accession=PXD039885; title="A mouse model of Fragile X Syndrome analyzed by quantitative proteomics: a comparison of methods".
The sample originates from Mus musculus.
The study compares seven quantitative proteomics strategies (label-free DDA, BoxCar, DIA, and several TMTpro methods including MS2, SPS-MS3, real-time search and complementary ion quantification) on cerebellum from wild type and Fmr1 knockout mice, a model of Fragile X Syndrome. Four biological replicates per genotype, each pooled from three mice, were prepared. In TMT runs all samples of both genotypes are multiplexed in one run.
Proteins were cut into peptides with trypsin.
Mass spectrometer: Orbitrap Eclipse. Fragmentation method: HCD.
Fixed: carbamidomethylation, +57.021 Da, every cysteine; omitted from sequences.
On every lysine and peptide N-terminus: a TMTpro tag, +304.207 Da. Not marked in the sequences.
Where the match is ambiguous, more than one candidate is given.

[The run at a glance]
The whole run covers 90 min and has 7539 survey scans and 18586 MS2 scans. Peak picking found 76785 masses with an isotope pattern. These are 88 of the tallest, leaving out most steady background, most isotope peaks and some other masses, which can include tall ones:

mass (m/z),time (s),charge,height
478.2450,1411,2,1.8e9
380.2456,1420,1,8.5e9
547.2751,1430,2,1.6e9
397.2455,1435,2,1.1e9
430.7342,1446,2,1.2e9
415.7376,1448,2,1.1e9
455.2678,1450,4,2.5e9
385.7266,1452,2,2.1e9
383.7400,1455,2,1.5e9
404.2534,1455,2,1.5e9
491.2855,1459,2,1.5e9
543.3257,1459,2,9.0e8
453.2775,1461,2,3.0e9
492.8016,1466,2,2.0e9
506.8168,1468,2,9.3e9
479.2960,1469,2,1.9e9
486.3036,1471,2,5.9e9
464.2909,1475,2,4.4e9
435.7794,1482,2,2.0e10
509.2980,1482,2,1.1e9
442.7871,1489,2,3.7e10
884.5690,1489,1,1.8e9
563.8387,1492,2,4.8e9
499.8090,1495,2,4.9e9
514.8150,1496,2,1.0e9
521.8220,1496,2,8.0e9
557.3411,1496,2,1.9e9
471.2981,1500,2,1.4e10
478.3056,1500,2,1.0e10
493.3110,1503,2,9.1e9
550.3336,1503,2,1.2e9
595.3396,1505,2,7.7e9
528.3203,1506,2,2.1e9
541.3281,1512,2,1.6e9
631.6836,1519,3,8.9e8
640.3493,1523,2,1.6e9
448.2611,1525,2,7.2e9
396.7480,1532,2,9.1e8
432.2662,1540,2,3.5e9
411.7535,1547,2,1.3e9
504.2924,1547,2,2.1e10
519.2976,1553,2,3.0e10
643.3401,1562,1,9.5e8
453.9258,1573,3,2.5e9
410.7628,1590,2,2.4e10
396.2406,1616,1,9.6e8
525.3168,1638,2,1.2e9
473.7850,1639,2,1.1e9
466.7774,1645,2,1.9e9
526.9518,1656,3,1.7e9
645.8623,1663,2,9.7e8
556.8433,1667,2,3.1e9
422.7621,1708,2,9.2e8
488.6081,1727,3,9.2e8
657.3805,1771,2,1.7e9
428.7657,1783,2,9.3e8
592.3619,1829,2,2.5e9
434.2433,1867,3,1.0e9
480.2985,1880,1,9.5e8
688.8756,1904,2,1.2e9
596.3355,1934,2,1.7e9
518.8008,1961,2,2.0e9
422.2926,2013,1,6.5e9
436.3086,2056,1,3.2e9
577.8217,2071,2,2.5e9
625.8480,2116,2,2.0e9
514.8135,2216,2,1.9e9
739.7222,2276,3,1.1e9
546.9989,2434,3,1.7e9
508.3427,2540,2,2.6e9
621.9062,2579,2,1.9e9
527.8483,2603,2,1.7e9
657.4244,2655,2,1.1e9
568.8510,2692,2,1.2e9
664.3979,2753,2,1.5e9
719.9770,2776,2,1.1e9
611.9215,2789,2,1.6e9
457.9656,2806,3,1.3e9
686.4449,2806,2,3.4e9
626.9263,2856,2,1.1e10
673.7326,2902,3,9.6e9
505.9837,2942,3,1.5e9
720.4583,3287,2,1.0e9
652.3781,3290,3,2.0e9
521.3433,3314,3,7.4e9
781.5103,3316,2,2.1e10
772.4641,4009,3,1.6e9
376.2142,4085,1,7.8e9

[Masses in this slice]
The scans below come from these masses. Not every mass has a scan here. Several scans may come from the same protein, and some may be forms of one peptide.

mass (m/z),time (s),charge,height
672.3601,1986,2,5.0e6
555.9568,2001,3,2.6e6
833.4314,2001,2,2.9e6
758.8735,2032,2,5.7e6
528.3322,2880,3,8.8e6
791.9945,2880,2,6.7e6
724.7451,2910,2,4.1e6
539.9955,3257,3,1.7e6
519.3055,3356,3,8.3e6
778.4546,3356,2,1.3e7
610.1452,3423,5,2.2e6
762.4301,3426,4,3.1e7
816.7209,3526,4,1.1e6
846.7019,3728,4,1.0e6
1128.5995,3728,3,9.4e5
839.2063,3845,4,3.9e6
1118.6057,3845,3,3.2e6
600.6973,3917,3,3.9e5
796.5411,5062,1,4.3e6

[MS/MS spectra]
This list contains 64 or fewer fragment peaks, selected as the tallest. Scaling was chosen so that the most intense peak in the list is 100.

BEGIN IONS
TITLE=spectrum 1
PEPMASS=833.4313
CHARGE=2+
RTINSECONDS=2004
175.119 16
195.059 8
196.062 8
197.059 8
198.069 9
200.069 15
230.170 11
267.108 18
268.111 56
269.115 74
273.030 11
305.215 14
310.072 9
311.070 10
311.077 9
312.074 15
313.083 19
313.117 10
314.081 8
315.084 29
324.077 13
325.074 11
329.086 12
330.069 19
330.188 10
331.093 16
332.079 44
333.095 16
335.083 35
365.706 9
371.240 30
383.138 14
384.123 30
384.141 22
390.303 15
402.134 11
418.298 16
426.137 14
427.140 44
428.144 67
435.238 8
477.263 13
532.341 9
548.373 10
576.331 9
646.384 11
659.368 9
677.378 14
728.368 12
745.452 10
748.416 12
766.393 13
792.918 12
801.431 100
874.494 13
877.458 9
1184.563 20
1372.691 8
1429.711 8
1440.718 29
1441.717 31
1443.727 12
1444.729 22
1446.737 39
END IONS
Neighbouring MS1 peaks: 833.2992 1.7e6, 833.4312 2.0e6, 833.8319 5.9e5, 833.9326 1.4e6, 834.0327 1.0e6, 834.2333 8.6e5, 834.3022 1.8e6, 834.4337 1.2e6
Ion assignments: 175.119 (y1), 435.238 (y3), 418.298 (b1), 532.341 (b2), 646.384 (b3), 745.452 (b4), 874.494 (b5), 371.240 (y3-64), 728.368 (y6-64), 1184.563 (y10-64), 390.303 (a1), 801.431 (parent-64^2+), 305.215 (tag ion)
Sequence: INNVEQNDM(ox)LR - 0.90
From: Sodium/hydrogen exchanger 7 (Slc9a7, Q8BLV3)

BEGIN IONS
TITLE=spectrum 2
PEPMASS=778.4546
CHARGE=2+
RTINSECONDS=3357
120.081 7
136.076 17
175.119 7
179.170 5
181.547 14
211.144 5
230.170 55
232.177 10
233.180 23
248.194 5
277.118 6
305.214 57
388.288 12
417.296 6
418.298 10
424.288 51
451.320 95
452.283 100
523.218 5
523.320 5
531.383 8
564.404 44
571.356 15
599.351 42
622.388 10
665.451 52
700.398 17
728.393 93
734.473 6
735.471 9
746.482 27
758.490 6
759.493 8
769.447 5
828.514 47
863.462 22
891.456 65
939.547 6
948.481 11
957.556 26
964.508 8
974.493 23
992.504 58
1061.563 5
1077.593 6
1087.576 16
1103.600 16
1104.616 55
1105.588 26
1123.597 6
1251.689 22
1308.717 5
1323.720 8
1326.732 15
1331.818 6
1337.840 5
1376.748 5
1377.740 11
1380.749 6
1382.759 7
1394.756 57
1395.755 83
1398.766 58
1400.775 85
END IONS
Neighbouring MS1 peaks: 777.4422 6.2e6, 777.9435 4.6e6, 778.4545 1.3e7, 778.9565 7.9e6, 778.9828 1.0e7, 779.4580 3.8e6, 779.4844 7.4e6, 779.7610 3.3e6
Ion assignments: 451.320 (y1), 564.404 (y2), 665.451 (y3), 828.514 (y4), 957.556 (y5), 1104.616 (y6), 452.283 (b1), 599.351 (b2), 728.393 (b3), 891.456 (b4), 992.504 (b5), 1105.588 (b6), 939.547 (y5-18), 974.493 (b5-18), 1087.576 (b6-18), 424.288 (a1), 571.356 (a2), 700.398 (a3), 863.462 (a4), 964.508 (a5), 1077.593 (a6), 769.447 (parent-18^2+), 277.118 (internal-FE), 120.081 (imm(F)), 136.076 (imm(Y)), 305.214 (tag ion)
Sequence: FFEYTLK - 0.99
From: Sodium/hydrogen exchanger 7 (Slc9a7, Q8BLV3)

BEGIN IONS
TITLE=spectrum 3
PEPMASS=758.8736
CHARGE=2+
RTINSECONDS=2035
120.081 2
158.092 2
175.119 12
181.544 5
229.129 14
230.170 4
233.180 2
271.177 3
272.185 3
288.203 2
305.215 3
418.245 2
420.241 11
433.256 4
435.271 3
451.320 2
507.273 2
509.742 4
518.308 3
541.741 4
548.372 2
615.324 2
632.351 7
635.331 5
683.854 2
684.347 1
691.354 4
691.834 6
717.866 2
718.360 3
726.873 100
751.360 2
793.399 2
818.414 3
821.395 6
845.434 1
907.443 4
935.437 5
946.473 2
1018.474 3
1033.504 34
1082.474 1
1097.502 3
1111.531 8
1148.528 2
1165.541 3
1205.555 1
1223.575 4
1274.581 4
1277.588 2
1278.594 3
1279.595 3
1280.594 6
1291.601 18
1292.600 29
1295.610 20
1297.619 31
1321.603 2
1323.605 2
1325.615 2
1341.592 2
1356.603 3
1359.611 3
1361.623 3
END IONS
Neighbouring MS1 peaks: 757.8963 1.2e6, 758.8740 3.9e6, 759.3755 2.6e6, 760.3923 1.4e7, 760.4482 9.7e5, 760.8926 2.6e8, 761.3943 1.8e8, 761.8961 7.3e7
Ion assignments: 175.119 (y1), 288.203 (y2), 435.271 (y3), 1097.502 (y9), 420.241 (b1), 507.273 (b2), 635.331 (b3), 821.395 (b5), 935.437 (b6), 1082.474 (b7), 158.092 (y1-17), 271.177 (y2-17), 418.245 (y3-17), 518.308 (y4-64), 632.351 (y5-64), 818.414 (y7-64), 946.473 (y8-64), 1033.504 (y9-64), 1018.474 (b7-64), 1165.541 (b8-64), 793.399 (a5), 907.443 (a6), 726.873 (parent-64^2+), 120.081 (imm(F)), 305.215 (tag ion)
Sequence: DSQGENM(ox)FLR - 0.90
From: Nuclear pore complex protein Nup93 (Nup93, Q8BJ71)

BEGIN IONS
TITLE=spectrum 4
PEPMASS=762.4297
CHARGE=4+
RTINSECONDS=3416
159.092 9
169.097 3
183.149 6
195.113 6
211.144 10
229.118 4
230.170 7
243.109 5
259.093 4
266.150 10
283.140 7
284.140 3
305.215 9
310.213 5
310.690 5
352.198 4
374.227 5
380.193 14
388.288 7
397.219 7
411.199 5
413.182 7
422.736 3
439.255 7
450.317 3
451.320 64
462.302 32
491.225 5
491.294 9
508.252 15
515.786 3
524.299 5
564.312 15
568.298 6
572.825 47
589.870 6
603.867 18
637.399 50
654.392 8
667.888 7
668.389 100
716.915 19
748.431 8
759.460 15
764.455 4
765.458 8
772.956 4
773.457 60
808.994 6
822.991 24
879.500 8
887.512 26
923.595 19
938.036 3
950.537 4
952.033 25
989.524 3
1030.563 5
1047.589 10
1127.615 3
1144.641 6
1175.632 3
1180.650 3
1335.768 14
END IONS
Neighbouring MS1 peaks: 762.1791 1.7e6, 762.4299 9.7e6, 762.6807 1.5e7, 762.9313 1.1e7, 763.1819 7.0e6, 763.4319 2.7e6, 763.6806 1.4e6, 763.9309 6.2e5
Ion assignments: 451.320 (y1), 637.399 (y2), 765.458 (y3), 879.500 (y4), 950.537 (y5), 1047.589 (y6), 524.299 (y6^2+), 1144.641 (y7), 572.825 (y7^2+), 491.294 (b1), 923.595 (b2), 462.302 (b2^2+), 603.867 (b4^2+), 1335.768 (b5), 668.389 (b5^2+), 716.915 (b6^2+), 773.457 (b7^2+), 822.991 (b8^2+), 887.512 (b9^2+), 952.033 (b10^2+), 310.690 (y2-17^2+), 748.431 (y3-17), 1030.563 (y6-17), 515.786 (y6-17^2+), 1127.615 (y7-17), 564.312 (y7-17^2+), 764.455 (b7-18^2+), 169.097 (internal-PA), 183.149 (internal-PL-28), 195.113 (internal-PP), 211.144 (internal-PL), 229.118 (internal-VE), 243.109 (internal-NQ), 259.093 (internal-EE), 266.150 (internal-PPA), 283.140 (internal-PAN), 284.140 (internal-PW), 310.213 (internal-PLV), 380.193 (internal-PPAN), 411.199 (internal-PANQ), 413.182 (internal-PWE), 439.255 (internal-EPLV), 508.252 (internal-PPANQ), 568.298 (internal-PLVEE), 159.092 (imm(W)), 305.215 (tag ion)
Sequence: WKPWEPLVEEPPANQWK - 0.99
From: NADH dehydrogenase [ubiquinone] 1 alpha subcomplex subunit 5 (Ndufa5, Q9CPP6)

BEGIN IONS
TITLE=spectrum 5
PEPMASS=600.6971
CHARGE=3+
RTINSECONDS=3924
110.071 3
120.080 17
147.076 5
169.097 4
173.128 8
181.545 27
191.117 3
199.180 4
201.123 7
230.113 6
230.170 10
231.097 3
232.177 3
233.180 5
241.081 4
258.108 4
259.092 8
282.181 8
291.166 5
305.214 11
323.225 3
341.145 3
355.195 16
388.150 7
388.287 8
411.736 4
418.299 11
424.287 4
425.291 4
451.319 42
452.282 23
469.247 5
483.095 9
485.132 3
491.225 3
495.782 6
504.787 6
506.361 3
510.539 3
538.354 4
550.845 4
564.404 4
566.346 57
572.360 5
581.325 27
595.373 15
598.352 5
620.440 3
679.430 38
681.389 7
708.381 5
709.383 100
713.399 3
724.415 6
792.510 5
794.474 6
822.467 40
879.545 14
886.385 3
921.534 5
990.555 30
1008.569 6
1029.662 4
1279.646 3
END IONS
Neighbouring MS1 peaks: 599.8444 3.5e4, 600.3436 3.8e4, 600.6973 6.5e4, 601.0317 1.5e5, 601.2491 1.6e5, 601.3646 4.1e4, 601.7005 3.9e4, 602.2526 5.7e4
Ion assignments: 451.319 (y1), 566.346 (y2), 679.430 (y3), 792.510 (y4), 879.545 (y5), 452.282 (b1), 581.325 (b2), 709.383 (b3), 822.467 (b4), 921.534 (b5), 1008.569 (b6), 990.555 (b6-18), 424.287 (a1), 681.389 (a3), 794.474 (a4), 173.128 (internal-SI-28), 201.123 (internal-SI), 230.113 (internal-EQ-28), 258.108 (internal-EQ), 120.080 (imm(F)), 305.214 (tag ion)
Sequence: FEQIVSILDK - 0.99
From: Ephrin type-A receptor 3 (Epha3, P29319)

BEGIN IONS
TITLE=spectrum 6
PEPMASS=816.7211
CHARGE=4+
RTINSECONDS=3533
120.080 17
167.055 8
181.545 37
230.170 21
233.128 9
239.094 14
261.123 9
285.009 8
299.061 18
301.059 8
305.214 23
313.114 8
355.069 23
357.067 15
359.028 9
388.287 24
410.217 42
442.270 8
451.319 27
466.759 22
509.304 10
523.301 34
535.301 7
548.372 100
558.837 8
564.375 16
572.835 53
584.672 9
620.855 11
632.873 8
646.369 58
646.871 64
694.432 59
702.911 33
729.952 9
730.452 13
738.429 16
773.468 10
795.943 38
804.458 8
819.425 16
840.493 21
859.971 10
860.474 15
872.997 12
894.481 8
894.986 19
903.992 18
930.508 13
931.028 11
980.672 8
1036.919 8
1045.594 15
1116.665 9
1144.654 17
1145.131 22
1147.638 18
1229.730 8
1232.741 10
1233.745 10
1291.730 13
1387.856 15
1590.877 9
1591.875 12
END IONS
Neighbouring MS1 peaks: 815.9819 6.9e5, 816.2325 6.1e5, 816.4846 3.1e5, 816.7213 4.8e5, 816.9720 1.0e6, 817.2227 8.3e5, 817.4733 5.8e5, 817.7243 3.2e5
Ion assignments: 451.319 (y1), 548.372 (y2), 980.672 (y3), 564.375 (y4^2+), 1387.856 (y6), 694.432 (y6^2+), 729.952 (y7^2+), 773.468 (y8^2+), 819.425 (b4), 410.217 (b4^2+), 466.759 (b5^2+), 1045.594 (b6), 523.301 (b6^2+), 1144.654 (b7), 572.835 (b7^2+), 1291.730 (b8), 646.369 (b8^2+), 702.911 (b9^2+), 738.429 (b10^2+), 1590.877 (b11), 795.943 (b11^2+), 859.971 (b12^2+), 894.481 (b13-18^2+), 1116.665 (a7), 233.128 (internal-PY-28), 261.123 (internal-PY), 840.493 (internal-PYFK), 120.080 (imm(F)), 305.214 (tag ion), 646.871 (b8^2+ M+1), 730.452 (y7^2+ M+1), 860.474 (b12^2+ M+1), 1591.875 (b11 M+1)
Sequence: ERNDLIVFLADQSAPYFKPK - 0.99
From: T-cell immunomodulatory protein (Itfg1, Q99KW9)

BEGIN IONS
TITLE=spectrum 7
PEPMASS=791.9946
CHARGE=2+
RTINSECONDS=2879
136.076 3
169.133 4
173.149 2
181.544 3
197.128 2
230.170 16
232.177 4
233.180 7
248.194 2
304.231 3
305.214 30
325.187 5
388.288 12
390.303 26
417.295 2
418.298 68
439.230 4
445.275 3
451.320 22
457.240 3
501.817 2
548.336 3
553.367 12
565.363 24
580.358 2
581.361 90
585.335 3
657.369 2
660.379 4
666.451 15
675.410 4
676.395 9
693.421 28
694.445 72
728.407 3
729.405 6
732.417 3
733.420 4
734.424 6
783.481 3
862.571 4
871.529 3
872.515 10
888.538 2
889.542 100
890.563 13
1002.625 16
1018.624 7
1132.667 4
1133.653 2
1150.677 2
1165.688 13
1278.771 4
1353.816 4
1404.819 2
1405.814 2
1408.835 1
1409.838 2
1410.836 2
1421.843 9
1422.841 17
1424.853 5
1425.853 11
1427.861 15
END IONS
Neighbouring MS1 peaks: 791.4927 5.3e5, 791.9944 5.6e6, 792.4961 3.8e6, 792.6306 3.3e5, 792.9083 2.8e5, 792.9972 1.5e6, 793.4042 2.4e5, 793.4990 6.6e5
Ion assignments: 451.320 (y1), 565.363 (y2), 693.421 (y3), 889.542 (y5), 445.275 (y5^2+), 1002.625 (y6), 501.817 (y6^2+), 1165.688 (y7), 418.298 (b1), 581.361 (b2), 694.445 (b3), 890.563 (b5), 1018.624 (b6), 1132.667 (b7), 548.336 (y2-17), 675.410 (y3-18), 676.395 (y3-17), 872.515 (y5-17), 390.303 (a1), 553.367 (a2), 666.451 (a3), 862.571 (a5), 783.481 (parent-17^2+), 169.133 (internal-PV-28), 197.128 (internal-PV), 325.187 (internal-PVQ), 439.230 (internal-PVQN), 136.076 (imm(Y)), 305.214 (tag ion)
Sequence: LYLPVQNK - 0.99
From: Cilia- and flagella-associated protein 20 (Cfap20, Q8BTU1)

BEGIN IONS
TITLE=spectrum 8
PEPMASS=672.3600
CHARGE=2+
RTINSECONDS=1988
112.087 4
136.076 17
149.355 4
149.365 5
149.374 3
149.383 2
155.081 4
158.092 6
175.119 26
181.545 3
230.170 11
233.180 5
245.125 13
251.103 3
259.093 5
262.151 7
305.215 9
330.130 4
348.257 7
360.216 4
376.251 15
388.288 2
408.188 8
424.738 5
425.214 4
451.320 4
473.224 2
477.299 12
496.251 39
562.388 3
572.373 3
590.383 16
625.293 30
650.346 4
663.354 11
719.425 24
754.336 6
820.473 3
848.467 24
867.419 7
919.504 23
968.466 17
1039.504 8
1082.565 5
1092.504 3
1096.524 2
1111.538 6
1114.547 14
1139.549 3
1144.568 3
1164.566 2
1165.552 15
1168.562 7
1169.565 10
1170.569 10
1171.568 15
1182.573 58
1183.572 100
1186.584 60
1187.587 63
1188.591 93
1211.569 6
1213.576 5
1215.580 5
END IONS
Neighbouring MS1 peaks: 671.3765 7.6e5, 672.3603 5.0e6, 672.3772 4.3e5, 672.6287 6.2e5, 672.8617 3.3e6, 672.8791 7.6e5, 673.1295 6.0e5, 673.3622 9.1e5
Ion assignments: 175.119 (y1), 262.151 (y2), 425.214 (y3), 496.251 (y4), 625.293 (y5), 754.336 (y6), 867.419 (y7), 968.466 (y8), 376.251 (b1), 477.299 (b2), 590.383 (b3), 719.425 (b4), 848.467 (b5), 919.504 (b6), 1082.565 (b7), 158.092 (y1-17), 245.125 (y2-17), 408.188 (y3-17), 572.373 (b3-18), 348.257 (a1), 562.388 (a3), 820.473 (a5), 663.354 (parent-18^2+), 330.130 (internal-EEA), 473.224 (internal-TIEE), 112.087 (imm(R-17)), 136.076 (imm(Y)), 305.215 (tag ion)
Sequence: ATIEEAYSR - 0.99
From: F-BAR domain only protein 2 (Fcho2, Q3UQN2)

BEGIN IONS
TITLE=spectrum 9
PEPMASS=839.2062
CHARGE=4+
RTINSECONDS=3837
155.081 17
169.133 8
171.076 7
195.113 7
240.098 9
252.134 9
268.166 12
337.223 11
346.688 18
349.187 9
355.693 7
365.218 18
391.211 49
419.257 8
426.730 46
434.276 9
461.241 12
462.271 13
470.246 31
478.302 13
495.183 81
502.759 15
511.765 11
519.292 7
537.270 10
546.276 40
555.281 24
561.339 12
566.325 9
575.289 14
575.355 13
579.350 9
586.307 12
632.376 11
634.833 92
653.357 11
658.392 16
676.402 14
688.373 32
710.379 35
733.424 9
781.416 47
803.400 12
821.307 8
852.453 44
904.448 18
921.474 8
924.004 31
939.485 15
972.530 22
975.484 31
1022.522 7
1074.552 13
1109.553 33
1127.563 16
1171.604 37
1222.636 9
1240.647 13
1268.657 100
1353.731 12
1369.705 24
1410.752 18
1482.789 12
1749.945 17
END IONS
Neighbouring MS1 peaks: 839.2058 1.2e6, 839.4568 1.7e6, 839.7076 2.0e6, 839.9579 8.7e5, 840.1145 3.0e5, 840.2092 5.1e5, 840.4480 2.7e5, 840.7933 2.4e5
Ion assignments: 575.289 (y5), 688.373 (y6), 803.400 (y7), 904.448 (y8), 975.484 (y9), 1074.552 (y10), 1171.604 (y11), 586.307 (y11^2+), 1268.657 (y12), 634.833 (y12^2+), 1369.705 (y13), 1482.789 (y14), 1749.945 (y17), 924.004 (y18^2+), 972.530 (y19^2+), 419.257 (b1), 566.325 (b2), 653.357 (b3), 710.379 (b4), 781.416 (b5), 852.453 (b6), 939.485 (b7), 1127.563 (b9), 1240.647 (b10), 1353.731 (b11), 1410.752 (b12), 470.246 (y4-18), 921.474 (b7-18), 1022.522 (b8-18), 1109.553 (b9-18), 1222.636 (b10-18), 155.081 (internal-GP), 195.113 (internal-PP), 252.134 (internal-GPP), 268.166 (internal-LGP), 349.187 (internal-GPPP), 365.218 (internal-LGPP), 462.271 (internal-PPPGL), 478.302 (internal-PPGLL), 575.355 (internal-PPPGLL), 579.350 (internal-PPGLLT)
Sequence: NFSGAASTSLLGPPPGLLTPPVATDLSQNAR - 0.99
From: Cell cycle and apoptosis regulator protein 2 (Ccar2, Q8VDP4)

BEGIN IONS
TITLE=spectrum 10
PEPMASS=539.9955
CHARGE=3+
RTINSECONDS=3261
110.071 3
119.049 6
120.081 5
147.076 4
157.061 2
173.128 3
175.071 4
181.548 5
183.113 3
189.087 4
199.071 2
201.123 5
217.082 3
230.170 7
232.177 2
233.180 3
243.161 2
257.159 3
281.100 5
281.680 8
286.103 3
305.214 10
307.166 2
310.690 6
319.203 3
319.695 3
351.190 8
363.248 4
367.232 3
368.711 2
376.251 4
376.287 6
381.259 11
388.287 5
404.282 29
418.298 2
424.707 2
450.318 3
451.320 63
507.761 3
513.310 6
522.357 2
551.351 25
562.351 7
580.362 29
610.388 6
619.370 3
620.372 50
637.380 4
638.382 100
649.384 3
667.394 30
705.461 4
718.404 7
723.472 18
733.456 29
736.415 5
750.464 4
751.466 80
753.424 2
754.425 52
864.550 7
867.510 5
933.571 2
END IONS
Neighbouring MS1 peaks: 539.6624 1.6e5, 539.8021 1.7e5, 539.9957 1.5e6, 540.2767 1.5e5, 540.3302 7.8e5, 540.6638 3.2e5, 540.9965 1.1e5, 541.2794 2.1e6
Ion assignments: 451.320 (y1), 580.362 (y2), 667.394 (y3), 754.425 (y4), 867.510 (y5), 404.282 (b1), 551.351 (b2), 638.382 (b3), 751.466 (b4), 864.550 (b5), 562.351 (y2-18), 281.680 (y2-18^2+), 649.384 (y3-18), 736.415 (y4-18), 368.711 (y4-18^2+), 620.372 (b3-18), 733.456 (b4-18), 933.571 (b6-18), 376.287 (a1), 610.388 (a3), 723.472 (a4), 147.076 (internal-SS-28), 157.061 (internal-SS-18), 173.128 (internal-SI-28), 175.071 (internal-SS), 183.113 (internal-SI-18), 189.087 (internal-SE-28), 199.071 (internal-SE-18), 201.123 (internal-SI), 217.082 (internal-SE), 120.081 (imm(F)), 305.214 (tag ion)
Sequence: VFSIISSEK - 0.99
From: Nuclear valosin-containing protein-like (Nvl, Q9DBY8)

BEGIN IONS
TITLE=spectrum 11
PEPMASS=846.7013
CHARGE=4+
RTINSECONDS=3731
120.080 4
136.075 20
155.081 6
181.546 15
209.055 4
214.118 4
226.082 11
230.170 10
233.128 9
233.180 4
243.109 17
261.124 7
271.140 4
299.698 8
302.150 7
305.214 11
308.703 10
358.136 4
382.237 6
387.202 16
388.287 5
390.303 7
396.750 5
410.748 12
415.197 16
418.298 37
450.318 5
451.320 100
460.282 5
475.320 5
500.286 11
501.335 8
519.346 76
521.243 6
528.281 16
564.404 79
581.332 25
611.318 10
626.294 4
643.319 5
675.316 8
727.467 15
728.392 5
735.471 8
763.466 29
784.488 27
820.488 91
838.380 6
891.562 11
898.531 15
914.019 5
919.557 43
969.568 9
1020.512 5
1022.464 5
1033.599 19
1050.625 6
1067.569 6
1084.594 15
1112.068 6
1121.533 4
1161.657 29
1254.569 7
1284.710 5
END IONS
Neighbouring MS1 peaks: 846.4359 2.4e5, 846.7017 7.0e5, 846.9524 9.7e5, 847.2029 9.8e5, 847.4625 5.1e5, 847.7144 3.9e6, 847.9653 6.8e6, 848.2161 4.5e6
Ion assignments: 451.320 (y1), 564.404 (y2), 727.467 (y3), 784.488 (y4), 898.531 (y5), 969.568 (y6), 1084.594 (y7), 1284.710 (y9), 1112.068 (y17^2+), 418.298 (b1), 519.346 (b2), 763.466 (b4), 820.488 (b5), 919.557 (b6), 1033.599 (b7), 1161.657 (b8), 1067.569 (y7-17), 501.335 (b2-18), 390.303 (a1), 735.471 (a4), 891.562 (a6), 155.081 (internal-PG), 214.118 (internal-VN), 233.128 (internal-PY-28), 243.109 (internal-NQ), 261.124 (internal-PY), 271.140 (internal-GVN), 302.150 (internal-PFG), 358.136 (internal-DANG), 415.197 (internal-PGPY), 521.243 (internal-PYIM(ox)), 528.281 (internal-PGPYI), 643.319 (internal-PFGVNQ), 675.316 (internal-PGPYIM(ox)), 120.080 (imm(F)), 136.075 (imm(Y)), 305.214 (tag ion)
Sequence: ITPFGVNQPGPYIM(ox)YTTVDANGYLK - 0.98
From: T-cell immunomodulatory protein (Itfg1, Q99KW9)

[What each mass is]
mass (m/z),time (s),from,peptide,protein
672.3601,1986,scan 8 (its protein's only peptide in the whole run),ATIEEAYSR,Fcho2 (rests on one peptide)
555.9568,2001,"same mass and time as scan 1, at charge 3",INNVEQNDM(ox)LR,Slc9a7
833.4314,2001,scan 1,INNVEQNDM(ox)LR,Slc9a7
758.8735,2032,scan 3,DSQGENM(ox)FLR,Nup93
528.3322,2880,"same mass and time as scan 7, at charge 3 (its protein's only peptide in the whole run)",LYLPVQNK,Cfap20 (rests on one peptide)
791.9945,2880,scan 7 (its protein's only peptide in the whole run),LYLPVQNK,Cfap20 (rests on one peptide)
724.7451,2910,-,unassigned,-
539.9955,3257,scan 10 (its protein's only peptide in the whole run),VFSIISSEK,Nvl (rests on one peptide)
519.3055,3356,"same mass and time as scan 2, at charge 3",FFEYTLK,Slc9a7
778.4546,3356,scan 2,FFEYTLK,Slc9a7
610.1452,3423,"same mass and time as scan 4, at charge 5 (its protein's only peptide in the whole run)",WKPWEPLVEEPPANQWK,Ndufa5 (rests on one peptide)
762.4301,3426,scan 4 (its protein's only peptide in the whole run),WKPWEPLVEEPPANQWK,Ndufa5 (rests on one peptide)
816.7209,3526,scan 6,ERNDLIVFLADQSAPYFKPK,Itfg1
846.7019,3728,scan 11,ITPFGVNQPGPYIM(ox)YTTVDANGYLK,Itfg1
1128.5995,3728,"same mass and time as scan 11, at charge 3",ITPFGVNQPGPYIM(ox)YTTVDANGYLK,Itfg1
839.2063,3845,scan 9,NFSGAASTSLLGPPPGLLTPPVATDLSQNAR,Ccar2
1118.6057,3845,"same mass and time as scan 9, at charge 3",NFSGAASTSLLGPPPGLLTPPVATDLSQNAR,Ccar2
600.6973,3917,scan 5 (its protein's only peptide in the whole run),FEQIVSILDK,Epha3 (rests on one peptide)
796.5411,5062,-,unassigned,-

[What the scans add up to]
- Scans 1 and 2: 2 peptides of Sodium/hydrogen exchanger 7 (Slc9a7, Q8BLV3). These scans cover residues 150-156 and 164-174 of its 726 residues.
- Scans 6 and 11: 2 peptides of T-cell immunomodulatory protein (Itfg1, Q99KW9). These scans cover residues 68-87 and 455-479 of its 610 residues.